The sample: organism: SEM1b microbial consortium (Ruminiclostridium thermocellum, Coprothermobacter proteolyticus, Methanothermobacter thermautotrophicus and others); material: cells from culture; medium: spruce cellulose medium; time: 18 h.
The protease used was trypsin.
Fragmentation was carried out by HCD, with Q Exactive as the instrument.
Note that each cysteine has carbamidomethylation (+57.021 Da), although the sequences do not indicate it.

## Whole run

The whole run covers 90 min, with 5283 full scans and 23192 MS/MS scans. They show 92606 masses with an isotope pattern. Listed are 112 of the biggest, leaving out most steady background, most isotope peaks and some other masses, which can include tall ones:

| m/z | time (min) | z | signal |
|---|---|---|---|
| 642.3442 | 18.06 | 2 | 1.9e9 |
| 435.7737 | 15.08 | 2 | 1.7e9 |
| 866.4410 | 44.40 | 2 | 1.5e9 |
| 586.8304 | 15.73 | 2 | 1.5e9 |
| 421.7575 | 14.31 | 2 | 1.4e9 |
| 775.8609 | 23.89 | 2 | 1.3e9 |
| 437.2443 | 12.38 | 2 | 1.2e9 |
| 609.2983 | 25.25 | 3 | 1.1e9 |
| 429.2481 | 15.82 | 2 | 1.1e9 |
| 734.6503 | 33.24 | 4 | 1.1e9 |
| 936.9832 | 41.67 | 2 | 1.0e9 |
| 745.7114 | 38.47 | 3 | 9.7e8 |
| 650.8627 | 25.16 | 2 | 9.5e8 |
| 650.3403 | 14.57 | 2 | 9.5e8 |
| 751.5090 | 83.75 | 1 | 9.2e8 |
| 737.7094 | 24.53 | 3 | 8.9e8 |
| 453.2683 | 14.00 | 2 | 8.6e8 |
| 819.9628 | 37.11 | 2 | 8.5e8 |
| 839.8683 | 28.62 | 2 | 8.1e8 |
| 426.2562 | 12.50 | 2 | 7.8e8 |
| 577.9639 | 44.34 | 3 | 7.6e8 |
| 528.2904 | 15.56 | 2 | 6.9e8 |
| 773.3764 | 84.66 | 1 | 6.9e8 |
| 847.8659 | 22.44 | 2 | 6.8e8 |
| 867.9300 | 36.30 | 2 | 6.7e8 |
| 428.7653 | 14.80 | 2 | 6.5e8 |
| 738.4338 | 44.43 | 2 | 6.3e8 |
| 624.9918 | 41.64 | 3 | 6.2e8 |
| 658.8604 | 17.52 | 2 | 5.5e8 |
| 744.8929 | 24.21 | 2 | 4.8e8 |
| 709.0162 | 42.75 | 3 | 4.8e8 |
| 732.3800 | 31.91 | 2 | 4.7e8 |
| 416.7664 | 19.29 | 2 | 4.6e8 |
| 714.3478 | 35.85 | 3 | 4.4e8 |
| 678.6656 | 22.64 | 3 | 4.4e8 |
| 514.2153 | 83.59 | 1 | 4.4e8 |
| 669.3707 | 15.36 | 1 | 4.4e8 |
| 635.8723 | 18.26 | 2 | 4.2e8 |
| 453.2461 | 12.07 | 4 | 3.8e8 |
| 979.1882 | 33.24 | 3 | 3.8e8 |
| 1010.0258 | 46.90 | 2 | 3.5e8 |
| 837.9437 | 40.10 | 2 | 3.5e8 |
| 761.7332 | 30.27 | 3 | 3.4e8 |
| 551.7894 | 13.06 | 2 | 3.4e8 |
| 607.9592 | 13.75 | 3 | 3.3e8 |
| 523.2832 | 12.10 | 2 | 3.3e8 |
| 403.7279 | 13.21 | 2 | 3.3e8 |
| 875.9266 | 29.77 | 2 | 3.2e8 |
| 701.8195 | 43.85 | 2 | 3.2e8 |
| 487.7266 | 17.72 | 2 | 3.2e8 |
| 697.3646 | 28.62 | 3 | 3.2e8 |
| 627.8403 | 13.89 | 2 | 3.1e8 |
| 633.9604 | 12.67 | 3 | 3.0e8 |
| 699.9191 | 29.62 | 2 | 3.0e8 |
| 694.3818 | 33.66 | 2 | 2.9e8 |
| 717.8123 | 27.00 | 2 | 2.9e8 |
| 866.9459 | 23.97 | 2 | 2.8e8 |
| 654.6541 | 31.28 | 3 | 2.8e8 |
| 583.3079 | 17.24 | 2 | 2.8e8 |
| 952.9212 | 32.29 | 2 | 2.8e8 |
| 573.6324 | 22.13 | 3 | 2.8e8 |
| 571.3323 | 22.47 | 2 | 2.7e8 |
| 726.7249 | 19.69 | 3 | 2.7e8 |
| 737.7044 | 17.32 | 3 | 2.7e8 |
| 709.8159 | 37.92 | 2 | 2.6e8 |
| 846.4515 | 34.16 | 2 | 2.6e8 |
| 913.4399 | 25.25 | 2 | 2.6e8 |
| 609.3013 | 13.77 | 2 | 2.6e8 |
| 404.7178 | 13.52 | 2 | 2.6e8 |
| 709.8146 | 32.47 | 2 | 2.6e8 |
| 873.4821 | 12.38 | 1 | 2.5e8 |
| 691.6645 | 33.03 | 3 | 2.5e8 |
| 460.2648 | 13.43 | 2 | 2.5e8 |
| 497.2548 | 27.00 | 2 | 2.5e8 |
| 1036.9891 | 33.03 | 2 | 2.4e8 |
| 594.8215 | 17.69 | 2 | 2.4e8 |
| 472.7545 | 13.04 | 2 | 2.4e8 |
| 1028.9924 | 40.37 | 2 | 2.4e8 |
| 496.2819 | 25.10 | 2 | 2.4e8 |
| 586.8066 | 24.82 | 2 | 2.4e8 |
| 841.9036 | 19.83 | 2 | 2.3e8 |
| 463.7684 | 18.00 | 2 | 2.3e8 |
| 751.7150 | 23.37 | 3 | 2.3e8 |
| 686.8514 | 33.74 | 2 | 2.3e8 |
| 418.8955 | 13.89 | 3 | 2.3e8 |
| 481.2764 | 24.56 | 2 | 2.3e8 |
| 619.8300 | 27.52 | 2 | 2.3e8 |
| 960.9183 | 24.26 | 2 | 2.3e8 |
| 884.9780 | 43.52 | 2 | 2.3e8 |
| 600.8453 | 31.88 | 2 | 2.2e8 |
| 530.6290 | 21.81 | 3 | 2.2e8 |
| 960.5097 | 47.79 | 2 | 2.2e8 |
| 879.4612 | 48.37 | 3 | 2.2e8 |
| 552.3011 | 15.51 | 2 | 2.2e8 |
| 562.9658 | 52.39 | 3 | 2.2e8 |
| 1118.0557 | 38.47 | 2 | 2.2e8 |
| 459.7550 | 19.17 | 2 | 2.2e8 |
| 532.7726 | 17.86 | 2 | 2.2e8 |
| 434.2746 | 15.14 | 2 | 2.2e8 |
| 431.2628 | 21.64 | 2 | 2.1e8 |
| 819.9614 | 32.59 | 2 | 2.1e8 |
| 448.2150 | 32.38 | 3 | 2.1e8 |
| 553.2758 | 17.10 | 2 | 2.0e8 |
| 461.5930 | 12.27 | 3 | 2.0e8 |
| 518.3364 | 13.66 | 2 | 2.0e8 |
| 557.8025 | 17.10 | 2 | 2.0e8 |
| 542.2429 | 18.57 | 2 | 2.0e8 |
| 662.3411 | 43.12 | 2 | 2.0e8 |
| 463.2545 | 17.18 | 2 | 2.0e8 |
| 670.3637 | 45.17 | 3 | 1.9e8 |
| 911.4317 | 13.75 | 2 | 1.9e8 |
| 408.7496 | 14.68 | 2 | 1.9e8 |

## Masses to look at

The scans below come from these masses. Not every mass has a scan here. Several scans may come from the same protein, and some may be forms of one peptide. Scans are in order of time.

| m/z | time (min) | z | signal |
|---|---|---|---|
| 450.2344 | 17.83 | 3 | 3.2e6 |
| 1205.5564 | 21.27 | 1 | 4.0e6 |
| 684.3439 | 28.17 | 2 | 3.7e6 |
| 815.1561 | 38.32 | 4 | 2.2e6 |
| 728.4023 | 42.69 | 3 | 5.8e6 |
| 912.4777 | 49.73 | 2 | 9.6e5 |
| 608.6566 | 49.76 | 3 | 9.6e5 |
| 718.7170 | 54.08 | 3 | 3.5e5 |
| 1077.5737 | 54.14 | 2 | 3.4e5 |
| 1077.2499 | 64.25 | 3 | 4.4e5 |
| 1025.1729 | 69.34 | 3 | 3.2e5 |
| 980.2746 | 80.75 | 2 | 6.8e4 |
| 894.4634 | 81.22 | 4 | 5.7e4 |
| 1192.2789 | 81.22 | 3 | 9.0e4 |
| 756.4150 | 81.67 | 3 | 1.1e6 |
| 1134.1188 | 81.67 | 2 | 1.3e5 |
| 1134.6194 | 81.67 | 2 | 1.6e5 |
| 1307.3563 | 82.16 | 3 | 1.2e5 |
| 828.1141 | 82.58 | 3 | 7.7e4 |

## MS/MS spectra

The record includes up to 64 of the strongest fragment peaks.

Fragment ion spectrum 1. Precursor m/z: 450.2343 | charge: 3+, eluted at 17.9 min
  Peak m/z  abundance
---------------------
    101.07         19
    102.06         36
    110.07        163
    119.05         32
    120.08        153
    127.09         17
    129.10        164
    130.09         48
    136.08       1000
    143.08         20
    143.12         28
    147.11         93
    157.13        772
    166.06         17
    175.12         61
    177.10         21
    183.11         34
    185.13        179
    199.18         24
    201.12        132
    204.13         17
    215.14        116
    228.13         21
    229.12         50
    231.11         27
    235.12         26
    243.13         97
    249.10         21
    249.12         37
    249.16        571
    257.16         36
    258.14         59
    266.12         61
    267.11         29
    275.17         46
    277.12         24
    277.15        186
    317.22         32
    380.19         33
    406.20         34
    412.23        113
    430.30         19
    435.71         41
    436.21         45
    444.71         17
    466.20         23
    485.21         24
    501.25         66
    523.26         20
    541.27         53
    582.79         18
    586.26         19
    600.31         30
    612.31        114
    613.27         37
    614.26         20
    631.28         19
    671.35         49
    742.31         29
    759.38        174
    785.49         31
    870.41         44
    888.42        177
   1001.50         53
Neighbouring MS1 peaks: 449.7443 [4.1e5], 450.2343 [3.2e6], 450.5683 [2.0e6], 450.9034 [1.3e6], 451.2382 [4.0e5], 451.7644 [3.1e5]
Top candidate: ALYLEFAEHQK, 99%
Matched peaks: Imm-Q at 101.07, Imm-E at 102.06, Imm-H at 110.07, Imm-F at 120.08, y1-H2O at 129.10, y1-NH3 at 130.09, Imm-Y at 136.08, y1 at 147.11, a2 at 157.13, b2 at 185.13, internal LE-CO at 215.14, internal LE at 243.13, internal EH-H2O at 249.10, internal EF-CO at 249.12, internal LY-CO at 249.16, y2-H2O at 257.16, y2-NH3 at 258.14, internal HQ at 266.12, internal EH at 267.11, y2 at 275.17, internal EF at 277.12, internal LY at 277.15, y6^2+ at 380.19, internal YLE at 406.20, y3 at 412.23, y7-H2O^2+ at 435.71, y7^2+ at 444.71, internal AEHQ at 466.20, internal FAEH at 485.21, y8^2+ at 501.25, y4-H2O at 523.26, y4 at 541.27, y9^2+ at 582.79, y5 at 612.31, y6 at 759.38, y7-H2O at 870.41, y7 at 888.42, y8 at 1001.50

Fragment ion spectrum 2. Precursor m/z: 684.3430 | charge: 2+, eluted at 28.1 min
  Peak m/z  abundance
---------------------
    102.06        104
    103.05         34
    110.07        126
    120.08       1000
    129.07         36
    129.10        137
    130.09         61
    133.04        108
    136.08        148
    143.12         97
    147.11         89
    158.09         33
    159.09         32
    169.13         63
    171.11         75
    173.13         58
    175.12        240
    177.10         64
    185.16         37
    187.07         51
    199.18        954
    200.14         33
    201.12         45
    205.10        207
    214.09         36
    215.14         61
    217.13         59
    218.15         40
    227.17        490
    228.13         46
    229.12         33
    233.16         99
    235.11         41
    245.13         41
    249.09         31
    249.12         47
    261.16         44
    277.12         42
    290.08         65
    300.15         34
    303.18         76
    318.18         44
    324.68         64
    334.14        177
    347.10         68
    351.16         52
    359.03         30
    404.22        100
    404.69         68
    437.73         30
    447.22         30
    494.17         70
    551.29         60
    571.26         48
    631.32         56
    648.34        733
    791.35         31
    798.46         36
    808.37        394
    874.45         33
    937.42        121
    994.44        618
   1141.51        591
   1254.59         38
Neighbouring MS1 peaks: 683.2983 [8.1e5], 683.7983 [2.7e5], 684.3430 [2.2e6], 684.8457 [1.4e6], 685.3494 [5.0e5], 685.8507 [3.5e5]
Top candidate: LLFGECPFTQR, 99%
Matched peaks: Imm-E at 102.06, Imm-F at 120.08, Imm-C(cam) at 133.04, y1-NH3 at 158.09, y1 at 175.12, internal FG-CO at 177.10, internal GE at 187.07, a2 at 199.18, internal FG at 205.10, internal PF-CO at 217.13, b2 at 227.17, internal LF-CO at 233.16, internal PF at 245.13, internal FT at 249.12, internal LF at 261.16, internal EC at 290.08, y2 at 303.18, internal LFG at 318.18, y5^2+ at 324.68, internal FGE at 334.14, internal GEC at 347.10, y3 at 404.22, y6^2+ at 404.69, internal LFGE at 447.22, internal FGEC at 494.17, y4 at 551.29, y9^2+ at 571.26, y5-NH3 at 631.32, y5 at 648.34, y6-NH3 at 791.35, y6 at 808.37, y7 at 937.42, y8 at 994.44, y9 at 1141.51, y10 at 1254.59

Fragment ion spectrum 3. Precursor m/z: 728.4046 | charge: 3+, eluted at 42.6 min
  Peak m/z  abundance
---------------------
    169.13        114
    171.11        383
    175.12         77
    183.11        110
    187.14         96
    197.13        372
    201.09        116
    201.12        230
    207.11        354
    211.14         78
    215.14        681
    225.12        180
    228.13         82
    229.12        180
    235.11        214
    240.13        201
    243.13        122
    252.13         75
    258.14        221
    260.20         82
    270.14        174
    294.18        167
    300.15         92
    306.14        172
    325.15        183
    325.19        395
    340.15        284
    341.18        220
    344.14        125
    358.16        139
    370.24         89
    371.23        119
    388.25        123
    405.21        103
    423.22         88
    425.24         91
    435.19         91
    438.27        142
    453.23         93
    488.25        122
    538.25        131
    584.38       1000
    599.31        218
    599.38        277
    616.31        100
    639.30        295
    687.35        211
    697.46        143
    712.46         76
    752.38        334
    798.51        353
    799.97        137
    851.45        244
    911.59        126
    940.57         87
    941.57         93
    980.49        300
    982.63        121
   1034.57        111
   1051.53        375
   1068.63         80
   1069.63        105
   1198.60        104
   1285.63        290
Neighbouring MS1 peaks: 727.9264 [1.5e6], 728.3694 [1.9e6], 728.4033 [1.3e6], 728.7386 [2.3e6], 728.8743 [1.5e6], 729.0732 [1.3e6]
Top candidate: EIDLDPDKFQAITIPVQLK, 99%
Matched peaks: a2 at 215.14, b2-H2O at 225.12, b2 at 243.13, y2 at 260.20, internal PVQ at 325.19, b3-H2O at 340.15, internal PDK at 341.18, internal DLD at 344.14, b3 at 358.16, y3-H2O at 370.24, y3-NH3 at 371.23, y3 at 388.25, internal IPVQ at 438.27, b4-H2O at 453.23, internal PDKF at 488.25, y5 at 584.38, internal PDKFQ at 616.31, internal PDKFQA at 687.35, y6 at 697.46, y7 at 798.51, y8 at 911.59, y9 at 982.63

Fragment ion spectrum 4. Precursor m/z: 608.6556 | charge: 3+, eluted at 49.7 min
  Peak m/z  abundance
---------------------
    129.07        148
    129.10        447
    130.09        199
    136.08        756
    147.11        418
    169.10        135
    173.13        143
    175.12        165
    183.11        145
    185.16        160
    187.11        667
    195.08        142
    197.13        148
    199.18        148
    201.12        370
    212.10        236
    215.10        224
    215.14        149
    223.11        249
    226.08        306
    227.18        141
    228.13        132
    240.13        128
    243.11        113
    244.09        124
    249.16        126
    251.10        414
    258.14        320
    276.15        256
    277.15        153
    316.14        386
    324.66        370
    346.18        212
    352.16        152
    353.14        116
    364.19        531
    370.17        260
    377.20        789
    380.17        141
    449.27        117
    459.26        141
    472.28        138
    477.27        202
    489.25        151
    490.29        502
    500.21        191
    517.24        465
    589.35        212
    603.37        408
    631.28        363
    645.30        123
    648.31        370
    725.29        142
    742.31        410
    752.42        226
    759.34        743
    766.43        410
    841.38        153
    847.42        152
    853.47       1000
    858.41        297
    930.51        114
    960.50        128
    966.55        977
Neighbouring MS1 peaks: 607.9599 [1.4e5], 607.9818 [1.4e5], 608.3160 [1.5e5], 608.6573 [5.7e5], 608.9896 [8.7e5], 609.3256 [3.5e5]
Top candidate: NPTGFNQVLSYLLTEK, 95%
Matched peaks: y1-H2O at 129.10, y1-NH3 at 130.09, Imm-Y at 136.08, y1 at 147.11, internal LS-CO at 173.13, internal LS-H2O at 183.11, b2-NH3 at 195.08, internal LT-H2O at 197.13, internal LL-CO at 199.18, internal LS at 201.12, b2 at 212.10, internal LT at 215.14, internal SY-CO at 223.11, internal LL at 227.18, internal QV at 228.13, internal NQ at 243.11, internal YL-CO at 249.16, internal SY at 251.10, y2-H2O at 258.14, y2 at 276.15, internal YL at 277.15, internal LSY-H2O at 346.18, b4-H2O at 352.16, b4-NH3 at 353.14, internal LSY at 364.19, b4 at 370.17, y3 at 377.20, y4-H2O at 472.28, internal LSYL at 477.27, a5 at 489.25, y4 at 490.29, b5-NH3 at 500.21, b5 at 517.24, y5 at 603.37, b6 at 631.28, internal PTGFNQ at 645.30, b7-NH3 at 742.31, b7 at 759.34, y6 at 766.43, b8-NH3 at 841.38, y7 at 853.47, b8 at 858.41, y8 at 966.55

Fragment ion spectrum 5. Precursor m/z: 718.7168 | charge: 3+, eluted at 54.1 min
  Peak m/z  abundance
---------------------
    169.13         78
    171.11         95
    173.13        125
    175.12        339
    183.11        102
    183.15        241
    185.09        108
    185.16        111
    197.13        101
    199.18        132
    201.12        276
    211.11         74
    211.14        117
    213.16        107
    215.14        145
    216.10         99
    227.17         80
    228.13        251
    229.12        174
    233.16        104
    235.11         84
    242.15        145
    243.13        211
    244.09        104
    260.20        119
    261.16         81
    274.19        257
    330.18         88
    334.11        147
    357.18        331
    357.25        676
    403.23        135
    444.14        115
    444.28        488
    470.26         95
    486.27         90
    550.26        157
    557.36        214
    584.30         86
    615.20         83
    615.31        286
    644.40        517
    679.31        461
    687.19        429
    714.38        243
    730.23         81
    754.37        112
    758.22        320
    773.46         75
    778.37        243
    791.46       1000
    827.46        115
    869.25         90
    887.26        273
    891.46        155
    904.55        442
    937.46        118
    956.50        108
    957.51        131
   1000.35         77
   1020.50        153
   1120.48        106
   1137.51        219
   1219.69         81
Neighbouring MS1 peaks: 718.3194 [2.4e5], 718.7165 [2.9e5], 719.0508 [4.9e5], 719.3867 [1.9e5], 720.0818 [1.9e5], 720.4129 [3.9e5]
Top candidate: INELNTSYSDIIFSLSPIK, 99%
Matched peaks: b2-NH3 at 211.11, b2 at 228.13, y2 at 260.20, b3 at 357.18, y3 at 357.25, y4 at 444.28, b4 at 470.26, y5 at 557.36, b5 at 584.30, y6 at 644.40, b7-H2O at 754.37, y7-H2O at 773.46, y7 at 791.46, y8 at 904.55, b10-NH3 at 1120.48, b10 at 1137.51, y11 at 1219.69

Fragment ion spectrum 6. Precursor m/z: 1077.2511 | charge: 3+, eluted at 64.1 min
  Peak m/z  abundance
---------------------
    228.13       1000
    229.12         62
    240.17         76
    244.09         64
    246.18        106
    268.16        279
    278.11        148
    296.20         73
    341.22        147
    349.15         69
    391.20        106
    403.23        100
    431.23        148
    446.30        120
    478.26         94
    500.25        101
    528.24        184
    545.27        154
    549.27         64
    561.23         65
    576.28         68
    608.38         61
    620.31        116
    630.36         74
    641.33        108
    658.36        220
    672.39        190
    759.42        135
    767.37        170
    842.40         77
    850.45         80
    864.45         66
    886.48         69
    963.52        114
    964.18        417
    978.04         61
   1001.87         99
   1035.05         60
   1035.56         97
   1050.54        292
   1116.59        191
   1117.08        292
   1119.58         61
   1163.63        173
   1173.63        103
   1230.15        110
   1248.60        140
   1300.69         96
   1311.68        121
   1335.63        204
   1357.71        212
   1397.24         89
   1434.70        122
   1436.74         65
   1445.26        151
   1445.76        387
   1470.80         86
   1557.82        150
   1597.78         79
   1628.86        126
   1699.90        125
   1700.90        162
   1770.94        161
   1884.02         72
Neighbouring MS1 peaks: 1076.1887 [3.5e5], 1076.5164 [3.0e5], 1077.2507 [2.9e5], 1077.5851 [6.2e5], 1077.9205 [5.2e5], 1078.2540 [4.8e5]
Top candidate: INLPGLYNIYNALAAASLGHLSGFSPESLVK, 99%
Matched peaks: b2 at 228.13, y2 at 246.18, internal LPG at 268.16, internal YN at 278.11, b3 at 341.22, internal YNA at 349.15, internal LYN at 391.20, internal PGLY at 431.23, y4 at 446.30, b5-NH3 at 478.26, internal PGLYN at 545.27, b6 at 608.38, internal PGLYNI at 658.36, y6 at 672.39, y7 at 759.42, y17^2+ at 850.45, y9 at 963.52, y20^2+ at 978.04, y21^2+ at 1035.05, y21^2+ M+1 at 1035.56, y10 at 1050.54, y22^2+ at 1116.59, y22^2+ M+1 at 1117.08, y11 at 1163.63, y24^2+ at 1230.15, y12 at 1300.69, y25^2+ at 1311.68, y13 at 1357.71, y28-NH3^2+ at 1436.74, y28^2+ at 1445.26, y28^2+ M+1 at 1445.76, y14 at 1470.80, y15 at 1557.82, y16 at 1628.86, y17 at 1699.90, y17 M+1 at 1700.90, y18 at 1770.94, y19 at 1884.02

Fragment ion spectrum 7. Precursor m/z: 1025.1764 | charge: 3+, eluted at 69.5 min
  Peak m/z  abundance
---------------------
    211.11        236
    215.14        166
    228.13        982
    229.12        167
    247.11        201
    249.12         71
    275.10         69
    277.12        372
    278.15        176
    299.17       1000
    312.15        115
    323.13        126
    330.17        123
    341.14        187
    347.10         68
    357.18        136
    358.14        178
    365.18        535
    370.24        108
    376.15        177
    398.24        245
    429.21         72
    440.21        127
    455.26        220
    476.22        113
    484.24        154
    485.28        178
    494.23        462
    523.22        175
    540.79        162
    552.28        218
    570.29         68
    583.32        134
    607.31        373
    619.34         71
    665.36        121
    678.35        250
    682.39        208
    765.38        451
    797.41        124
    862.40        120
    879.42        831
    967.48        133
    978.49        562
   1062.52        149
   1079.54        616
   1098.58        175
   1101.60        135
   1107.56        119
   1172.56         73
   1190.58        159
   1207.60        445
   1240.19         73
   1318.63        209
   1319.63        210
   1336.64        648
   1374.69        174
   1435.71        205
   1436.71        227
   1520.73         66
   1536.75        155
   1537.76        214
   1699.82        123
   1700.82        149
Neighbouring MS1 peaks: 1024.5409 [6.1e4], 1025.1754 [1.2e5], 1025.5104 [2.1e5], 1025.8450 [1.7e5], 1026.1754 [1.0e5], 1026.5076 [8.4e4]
Top candidate: VQAVGNIDSTLFEYTVEQTVNSALESMK, 99%
Matched peaks: b2-NH3 at 211.11, internal TL at 215.14, b2 at 228.13, internal ID at 229.12, internal FE-CO at 249.12, internal FE at 277.12, y2 at 278.15, b3 at 299.17, internal TVE-H2O at 312.15, internal TVE at 330.17, internal VEQ at 357.18, y3 at 365.18, a4 at 370.24, b4 at 398.24, y8^2+ at 440.21, b5 at 455.26, y4-H2O at 476.22, y4 at 494.23, b6-NH3 at 552.28, y5 at 607.31, b7-NH3 at 665.36, y6 at 678.35, b7 at 682.39, y7 at 765.38, b8 at 797.41, y8-NH3 at 862.40, y8 at 879.42, b10-H2O at 967.48, y9 at 978.49, y10 at 1079.54, b11 at 1098.58, y11-NH3 at 1190.58, y11 at 1207.60, y12-H2O at 1318.63, y12 at 1336.64, b13 at 1374.69, y13 at 1435.71, y13 M+1 at 1436.71, b14-NH3 at 1520.73, y14 at 1536.75, y14 M+1 at 1537.76, y15 at 1699.82, y15 M+1 at 1700.82

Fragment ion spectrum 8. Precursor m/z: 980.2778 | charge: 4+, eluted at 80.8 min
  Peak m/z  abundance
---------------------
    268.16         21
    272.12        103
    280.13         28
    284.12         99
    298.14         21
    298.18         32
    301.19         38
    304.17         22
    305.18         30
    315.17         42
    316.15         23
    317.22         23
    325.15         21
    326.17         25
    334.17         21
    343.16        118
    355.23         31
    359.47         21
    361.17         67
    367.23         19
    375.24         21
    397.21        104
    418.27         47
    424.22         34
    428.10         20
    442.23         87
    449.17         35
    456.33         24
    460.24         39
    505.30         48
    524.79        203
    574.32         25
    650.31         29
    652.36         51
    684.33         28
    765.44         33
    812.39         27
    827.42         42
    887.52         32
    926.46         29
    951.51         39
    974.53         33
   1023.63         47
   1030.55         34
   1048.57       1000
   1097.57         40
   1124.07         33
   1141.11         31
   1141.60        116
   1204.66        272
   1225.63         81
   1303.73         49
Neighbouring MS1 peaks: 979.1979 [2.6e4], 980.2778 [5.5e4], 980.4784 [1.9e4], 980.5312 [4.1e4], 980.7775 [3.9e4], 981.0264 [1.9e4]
Top candidate: TSTAVNGAQLIQTALHILDFGEVSFVGVPGELFSTLGK selected as M+1, 90%
Matched peaks: b3-H2O at 272.12, internal PGE at 284.12, internal EVS-H2O at 298.14, internal FVG at 304.17, internal EVS at 316.15, y3 at 317.22, internal VSF at 334.17, b4-H2O at 343.16, internal QLI at 355.23, b4 at 361.17, internal PGEL at 397.21, y4 at 418.27, b5-H2O at 442.23, internal DFGE at 449.17, b5 at 460.24, y5 at 505.30, y10^2+ at 524.79, y11^2+ at 574.32, y6 at 652.36, b8-H2O at 684.33, y7 at 765.44, b9-H2O at 812.39, b10-NH3 at 926.46, y9 at 951.51, b19^2+ at 974.53, y10-H2O at 1030.55, y10 at 1048.57, b22^2+ at 1141.11, y12 at 1204.66, b24-NH3^2+ at 1225.63, y13 at 1303.73

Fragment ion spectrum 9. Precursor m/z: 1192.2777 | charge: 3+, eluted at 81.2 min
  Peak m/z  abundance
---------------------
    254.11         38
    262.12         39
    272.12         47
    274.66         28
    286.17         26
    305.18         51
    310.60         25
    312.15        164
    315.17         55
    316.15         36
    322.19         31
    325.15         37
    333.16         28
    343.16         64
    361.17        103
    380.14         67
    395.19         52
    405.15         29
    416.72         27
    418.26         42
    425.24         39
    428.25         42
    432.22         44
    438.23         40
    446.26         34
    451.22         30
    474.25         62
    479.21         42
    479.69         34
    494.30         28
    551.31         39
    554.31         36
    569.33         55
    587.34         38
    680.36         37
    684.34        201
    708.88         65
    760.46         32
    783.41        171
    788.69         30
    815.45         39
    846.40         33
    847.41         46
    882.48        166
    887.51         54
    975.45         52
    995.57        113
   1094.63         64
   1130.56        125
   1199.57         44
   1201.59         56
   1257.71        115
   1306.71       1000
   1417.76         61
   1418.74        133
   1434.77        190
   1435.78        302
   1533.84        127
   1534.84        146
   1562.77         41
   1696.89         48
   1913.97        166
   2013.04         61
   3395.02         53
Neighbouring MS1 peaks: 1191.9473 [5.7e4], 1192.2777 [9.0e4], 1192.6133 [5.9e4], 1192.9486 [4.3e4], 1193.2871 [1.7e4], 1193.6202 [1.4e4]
Top candidate: TSTALLEVDEAAFNVVTDYVQPDVLVVTNFFR selected as M+2, 60%; TSTALLEVDEAAFN[Deamidated]VVTDYVQPDVLVVTNFFR selected as M+1, 35%
Matched peaks for the leading candidate: internal FN at 262.12, b3-H2O at 272.12, internal TAL at 286.17, internal PDV at 312.15, internal VTN at 315.17, internal VTD at 316.15, y2 at 322.19, internal AFN at 333.16, b4-H2O at 343.16, b4 at 361.17, internal TDY at 380.14, internal PDVL at 425.24, internal AFNV at 432.22, a5 at 446.26, b5 at 474.25, internal VTDY at 479.21, b6-H2O at 569.33, b6 at 587.34, y5 at 684.34, y12-H2O^2+ at 708.88, y6 at 783.41, b8 at 815.45, y7 at 882.48, y8 at 995.57, y9 at 1094.63, b11 at 1130.56, b12 at 1201.59, y11 at 1306.71, y12-NH3 at 1417.76, y12 at 1434.77, y12 M+1 at 1435.78, y13 at 1533.84, y13 M+1 at 1534.84, y14 at 1696.89

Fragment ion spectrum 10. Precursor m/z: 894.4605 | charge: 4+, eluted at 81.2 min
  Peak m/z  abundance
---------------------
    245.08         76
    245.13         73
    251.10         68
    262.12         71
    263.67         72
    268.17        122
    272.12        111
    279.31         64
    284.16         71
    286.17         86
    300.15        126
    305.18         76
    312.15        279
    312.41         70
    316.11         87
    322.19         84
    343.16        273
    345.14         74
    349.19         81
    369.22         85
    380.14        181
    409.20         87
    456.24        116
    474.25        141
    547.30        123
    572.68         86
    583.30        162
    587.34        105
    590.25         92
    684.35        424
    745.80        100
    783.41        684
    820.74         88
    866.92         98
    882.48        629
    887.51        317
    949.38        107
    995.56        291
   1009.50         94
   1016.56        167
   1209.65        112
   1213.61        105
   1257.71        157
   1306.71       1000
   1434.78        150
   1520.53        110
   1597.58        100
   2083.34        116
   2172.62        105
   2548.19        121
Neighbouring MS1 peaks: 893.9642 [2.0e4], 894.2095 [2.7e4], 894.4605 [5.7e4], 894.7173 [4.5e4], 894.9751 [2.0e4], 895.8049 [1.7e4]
Top candidate: TSTALLEVDEAAFNVVTDYVQPDVLVVTNFFR selected as M+2, 85%; TSTALLEVDEAAFN[Deamidated]VVTDYVQPDVLVVTNFFR selected as M+1, 5%
Matched peaks for the leading candidate: internal DE at 245.08, internal FN at 262.12, internal TAL-H2O at 268.17, b3-H2O at 272.12, internal TAL at 286.17, internal PDV at 312.15, internal DEA at 316.11, y2 at 322.19, b4-H2O at 343.16, internal TDY at 380.14, b5-H2O at 456.24, b5 at 474.25, y4 at 583.30, b6 at 587.34, y5 at 684.35, y6 at 783.41, y7 at 882.48, y8 at 995.56, y10 at 1209.65, y11 at 1306.71, y12 at 1434.78

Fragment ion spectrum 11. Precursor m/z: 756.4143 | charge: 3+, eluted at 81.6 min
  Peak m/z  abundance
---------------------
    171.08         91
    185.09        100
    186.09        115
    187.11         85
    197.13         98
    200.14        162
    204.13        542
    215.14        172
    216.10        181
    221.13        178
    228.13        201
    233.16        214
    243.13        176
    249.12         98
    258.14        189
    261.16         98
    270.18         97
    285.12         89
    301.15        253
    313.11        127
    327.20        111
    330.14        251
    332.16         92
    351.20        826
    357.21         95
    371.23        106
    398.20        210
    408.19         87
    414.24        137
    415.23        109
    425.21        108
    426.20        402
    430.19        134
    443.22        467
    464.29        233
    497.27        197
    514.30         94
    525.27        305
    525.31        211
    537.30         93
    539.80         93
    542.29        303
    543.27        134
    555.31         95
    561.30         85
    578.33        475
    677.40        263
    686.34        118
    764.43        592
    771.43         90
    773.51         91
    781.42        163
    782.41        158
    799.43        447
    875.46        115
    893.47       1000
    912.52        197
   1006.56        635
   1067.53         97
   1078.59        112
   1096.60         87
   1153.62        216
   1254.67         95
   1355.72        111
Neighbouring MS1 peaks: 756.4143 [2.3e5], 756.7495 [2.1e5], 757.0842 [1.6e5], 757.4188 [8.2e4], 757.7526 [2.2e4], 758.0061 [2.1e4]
Top candidate: SGANLVSGIITTFIESVNIFGK, 99%
Matched peaks: internal AN at 186.09, y2-NH3 at 187.11, internal IT-H2O at 197.13, internal NL-CO at 200.14, y2 at 204.13, internal IT at 215.14, b3 at 216.10, internal TF-CO at 221.13, internal NL at 228.13, internal FI-CO at 233.16, internal IE at 243.13, internal TF at 249.12, internal SGI at 258.14, internal FI at 261.16, internal SVN at 301.15, b4-NH3 at 313.11, internal NLV at 327.20, b4 at 330.14, y3 at 351.20, internal LVSG at 357.21, internal SGII at 371.23, internal NLVS at 414.24, a5 at 415.23, b5-H2O at 425.21, b5-NH3 at 426.20, internal ESVN at 430.19, b5 at 443.22, y4 at 464.29, a6 at 514.30, b6-NH3 at 525.27, b6 at 542.29, y5-NH3 at 561.30, y5 at 578.33, y6 at 677.40, b8 at 686.34, y7 at 764.43, a9 at 771.43, b9-H2O at 781.42, b9-NH3 at 782.41, b9 at 799.43, y8-H2O at 875.46, y8 at 893.47, b10 at 912.52, y9 at 1006.56, b12-H2O at 1096.60, y10 at 1153.62, y11 at 1254.67, y12 at 1355.72

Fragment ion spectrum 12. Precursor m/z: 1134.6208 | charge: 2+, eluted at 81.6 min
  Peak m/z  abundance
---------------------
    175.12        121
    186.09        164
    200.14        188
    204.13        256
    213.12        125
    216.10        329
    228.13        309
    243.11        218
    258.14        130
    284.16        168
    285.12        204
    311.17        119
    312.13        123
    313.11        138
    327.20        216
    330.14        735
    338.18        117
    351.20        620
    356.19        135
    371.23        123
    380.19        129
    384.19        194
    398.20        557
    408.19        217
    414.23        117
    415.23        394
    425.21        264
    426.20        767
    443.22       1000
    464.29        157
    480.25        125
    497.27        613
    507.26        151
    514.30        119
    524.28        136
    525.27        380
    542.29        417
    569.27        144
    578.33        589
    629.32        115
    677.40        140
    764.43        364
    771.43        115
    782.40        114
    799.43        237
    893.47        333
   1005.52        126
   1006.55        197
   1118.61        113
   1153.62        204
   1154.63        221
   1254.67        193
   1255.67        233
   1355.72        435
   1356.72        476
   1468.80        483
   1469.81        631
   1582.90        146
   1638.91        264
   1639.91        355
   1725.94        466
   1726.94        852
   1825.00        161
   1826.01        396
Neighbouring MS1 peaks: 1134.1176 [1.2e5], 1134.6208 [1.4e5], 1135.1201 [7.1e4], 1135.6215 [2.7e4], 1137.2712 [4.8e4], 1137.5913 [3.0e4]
Top candidate: SGANLVSGIITTFIESVNIFGK selected as M+1, 99%
Matched peaks: internal AN at 186.09, internal NL-CO at 200.14, y2 at 204.13, b3 at 216.10, internal NL at 228.13, internal GAN at 243.11, internal SGI at 258.14, b4-H2O at 312.13, b4-NH3 at 313.11, internal NLV at 327.20, b4 at 330.14, y3 at 351.20, internal GANL at 356.19, internal SGII at 371.23, internal NLVS at 414.23, a5 at 415.23, b5-H2O at 425.21, b5-NH3 at 426.20, b5 at 443.22, y4 at 464.29, a6 at 514.30, b6-H2O at 524.28, b6-NH3 at 525.27, b6 at 542.29, y5 at 578.33, b7 at 629.32, y6 at 677.40, y7 at 764.43, a9 at 771.43, b9-NH3 at 782.40, b9 at 799.43, y8 at 893.47, y9 at 1006.55, y10 at 1153.62, y10 M+1 at 1154.63, y11 at 1254.67, y11 M+1 at 1255.67, y12 at 1355.72, y12 M+1 at 1356.72, y13 at 1468.80, y13 M+1 at 1469.81, y15 at 1638.91, y15 M+1 at 1639.91, y16 at 1725.94, y16 M+1 at 1726.94, y17 at 1825.00, y17 M+1 at 1826.01

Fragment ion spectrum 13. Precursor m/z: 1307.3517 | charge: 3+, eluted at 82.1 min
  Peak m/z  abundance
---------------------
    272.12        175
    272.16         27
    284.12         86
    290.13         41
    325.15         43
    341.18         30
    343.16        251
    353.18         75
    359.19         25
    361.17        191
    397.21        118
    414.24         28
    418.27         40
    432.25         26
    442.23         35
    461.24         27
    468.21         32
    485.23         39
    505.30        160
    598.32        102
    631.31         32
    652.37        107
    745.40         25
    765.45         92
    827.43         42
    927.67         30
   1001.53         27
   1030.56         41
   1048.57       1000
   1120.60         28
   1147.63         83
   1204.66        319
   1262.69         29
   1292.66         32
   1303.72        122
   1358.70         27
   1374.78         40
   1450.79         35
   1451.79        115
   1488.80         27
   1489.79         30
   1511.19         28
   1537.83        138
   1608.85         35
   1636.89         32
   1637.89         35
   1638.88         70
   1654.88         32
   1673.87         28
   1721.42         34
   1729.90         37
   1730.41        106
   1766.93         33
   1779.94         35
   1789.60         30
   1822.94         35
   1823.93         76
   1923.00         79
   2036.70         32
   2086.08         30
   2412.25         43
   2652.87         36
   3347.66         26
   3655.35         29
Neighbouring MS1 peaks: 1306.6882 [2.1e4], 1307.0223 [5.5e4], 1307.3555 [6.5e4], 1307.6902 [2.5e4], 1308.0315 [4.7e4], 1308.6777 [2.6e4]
Top candidate: TSTAVN[Deamidated]GAQLIQTALHILDFGEVSFVGVPGELFSTLGK selected as M+2, 30%; TSTAVNGAQ[Deamidated]LIQTALHILDFGEVSFVGVPGELFSTLGK selected as M+2, 30%; TSTAVNGAQLIQ[Deamidated]TALHILDFGEVSFVGVPGELFSTLGK selected as M+2, 25%
Matched peaks for the leading candidate: b3-H2O at 272.12, internal TAV at 272.16, internal PGE at 284.12, b3 at 290.13, b4-H2O at 343.16, internal STAV at 359.19, b4 at 361.17, internal PGEL at 397.21, internal IQTA at 414.24, y4 at 418.27, b5-H2O at 442.23, y5 at 505.30, internal PGELFS at 631.31, y6 at 652.37, y7 at 765.45, y10-H2O at 1030.56, y10 at 1048.57, y11 at 1147.63, y12 at 1204.66, y13 at 1303.72, y26-NH3^2+ at 1358.70, y14 at 1450.79, y14 M+1 at 1451.79, y15 at 1537.83, y16 at 1636.89, y16 M+1 at 1637.89, y16 M+2 at 1638.88, y33-NH3^2+ at 1721.42, y33^2+ at 1729.90, y33^2+ M+1 at 1730.41, y18 at 1822.94

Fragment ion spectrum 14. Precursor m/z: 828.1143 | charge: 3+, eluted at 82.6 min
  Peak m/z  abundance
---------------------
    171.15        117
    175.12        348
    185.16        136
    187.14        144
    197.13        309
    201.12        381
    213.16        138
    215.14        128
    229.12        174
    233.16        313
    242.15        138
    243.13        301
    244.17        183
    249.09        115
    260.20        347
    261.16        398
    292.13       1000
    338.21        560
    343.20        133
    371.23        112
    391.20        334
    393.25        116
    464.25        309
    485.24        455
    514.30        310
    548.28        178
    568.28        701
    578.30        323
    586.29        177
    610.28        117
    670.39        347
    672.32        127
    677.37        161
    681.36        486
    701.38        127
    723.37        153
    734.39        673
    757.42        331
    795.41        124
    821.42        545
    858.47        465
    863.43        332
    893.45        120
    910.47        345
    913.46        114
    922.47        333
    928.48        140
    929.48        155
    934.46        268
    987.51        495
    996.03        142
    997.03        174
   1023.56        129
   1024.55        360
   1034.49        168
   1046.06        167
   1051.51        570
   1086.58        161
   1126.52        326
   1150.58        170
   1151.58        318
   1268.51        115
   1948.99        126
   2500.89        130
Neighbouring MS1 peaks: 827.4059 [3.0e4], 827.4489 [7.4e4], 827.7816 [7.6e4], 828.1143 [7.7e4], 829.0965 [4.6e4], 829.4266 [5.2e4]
Top candidate: no peptide assigned

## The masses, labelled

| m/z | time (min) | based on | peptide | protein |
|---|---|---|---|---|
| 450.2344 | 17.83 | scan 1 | ALYLEFAEHQK | Neutral ceramidase (B5Y681) |
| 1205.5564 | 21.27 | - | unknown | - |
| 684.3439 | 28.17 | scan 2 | LLFGECPFTQR | Neutral ceramidase (B5Y681) |
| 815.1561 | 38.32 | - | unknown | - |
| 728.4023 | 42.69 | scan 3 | EIDLDPDKFQAITIPVQLK | Neutral ceramidase (B5Y681) |
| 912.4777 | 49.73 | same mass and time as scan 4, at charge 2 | NPTGFNQVLSYLLTEK | murT |
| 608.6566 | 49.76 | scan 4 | NPTGFNQVLSYLLTEK | murT |
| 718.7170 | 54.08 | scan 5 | INELNTSYSDIIFSLSPIK | murT |
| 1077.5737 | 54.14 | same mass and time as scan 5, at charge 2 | INELNTSYSDIIFSLSPIK | murT |
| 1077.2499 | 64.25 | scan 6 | INLPGLYNIYNALAAASLGHLSGFSPESLVK | murT |
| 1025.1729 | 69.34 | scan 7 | VQAVGNIDSTLFEYTVEQTVNSALESMK | Neutral ceramidase (B5Y681) |
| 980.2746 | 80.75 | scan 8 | TSTAVNGAQLIQTALHILDFGEVSFVGVPGELFSTLGK selected as M+1 | Neutral ceramidase (B5Y681) |
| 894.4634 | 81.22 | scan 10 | TSTALLEVDEAAFNVVTDYVQPDVLVVTNFFR selected as M+2 | murT |
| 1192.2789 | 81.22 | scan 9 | TSTALLEVDEAAFNVVTDYVQPDVLVVTNFFR selected as M+2 (uncertain) | murT |
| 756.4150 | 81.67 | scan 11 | SGANLVSGIITTFIESVNIFGK | murT |
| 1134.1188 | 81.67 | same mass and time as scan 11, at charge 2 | SGANLVSGIITTFIESVNIFGK | murT |
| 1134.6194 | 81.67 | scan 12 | SGANLVSGIITTFIESVNIFGK selected as M+1 | murT |
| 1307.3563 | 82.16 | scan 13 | TSTAVN[Deamidated]GAQLIQTALHILDFGEVSFVGVPGELFSTLGK selected as M+2 (uncertain) | Neutral ceramidase (B5Y681) |
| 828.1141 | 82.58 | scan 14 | unknown | - |

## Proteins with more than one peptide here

- Scans 1, 2, 3, 7, 8 and 13: 5 peptides of Neutral ceramidase (COPRO5265_1503, B5Y681, Coprothermobacter proteolyticus). These scans cover residues 39-49, 109-136, 143-153, 268-286 and 334-371 of its 434 residues.
- Scans 4, 5, 6, 9, 10, 11 and 12: 5 peptides of Lipid II isoglutaminyl synthase (glutamine-hydrolyzing) subunit MurT (murT, A3DCJ9, Acetivibrio thermocellus). These scans cover residues 83-104, 107-138, 249-267, 279-309 and 338-353 of its 467 residues.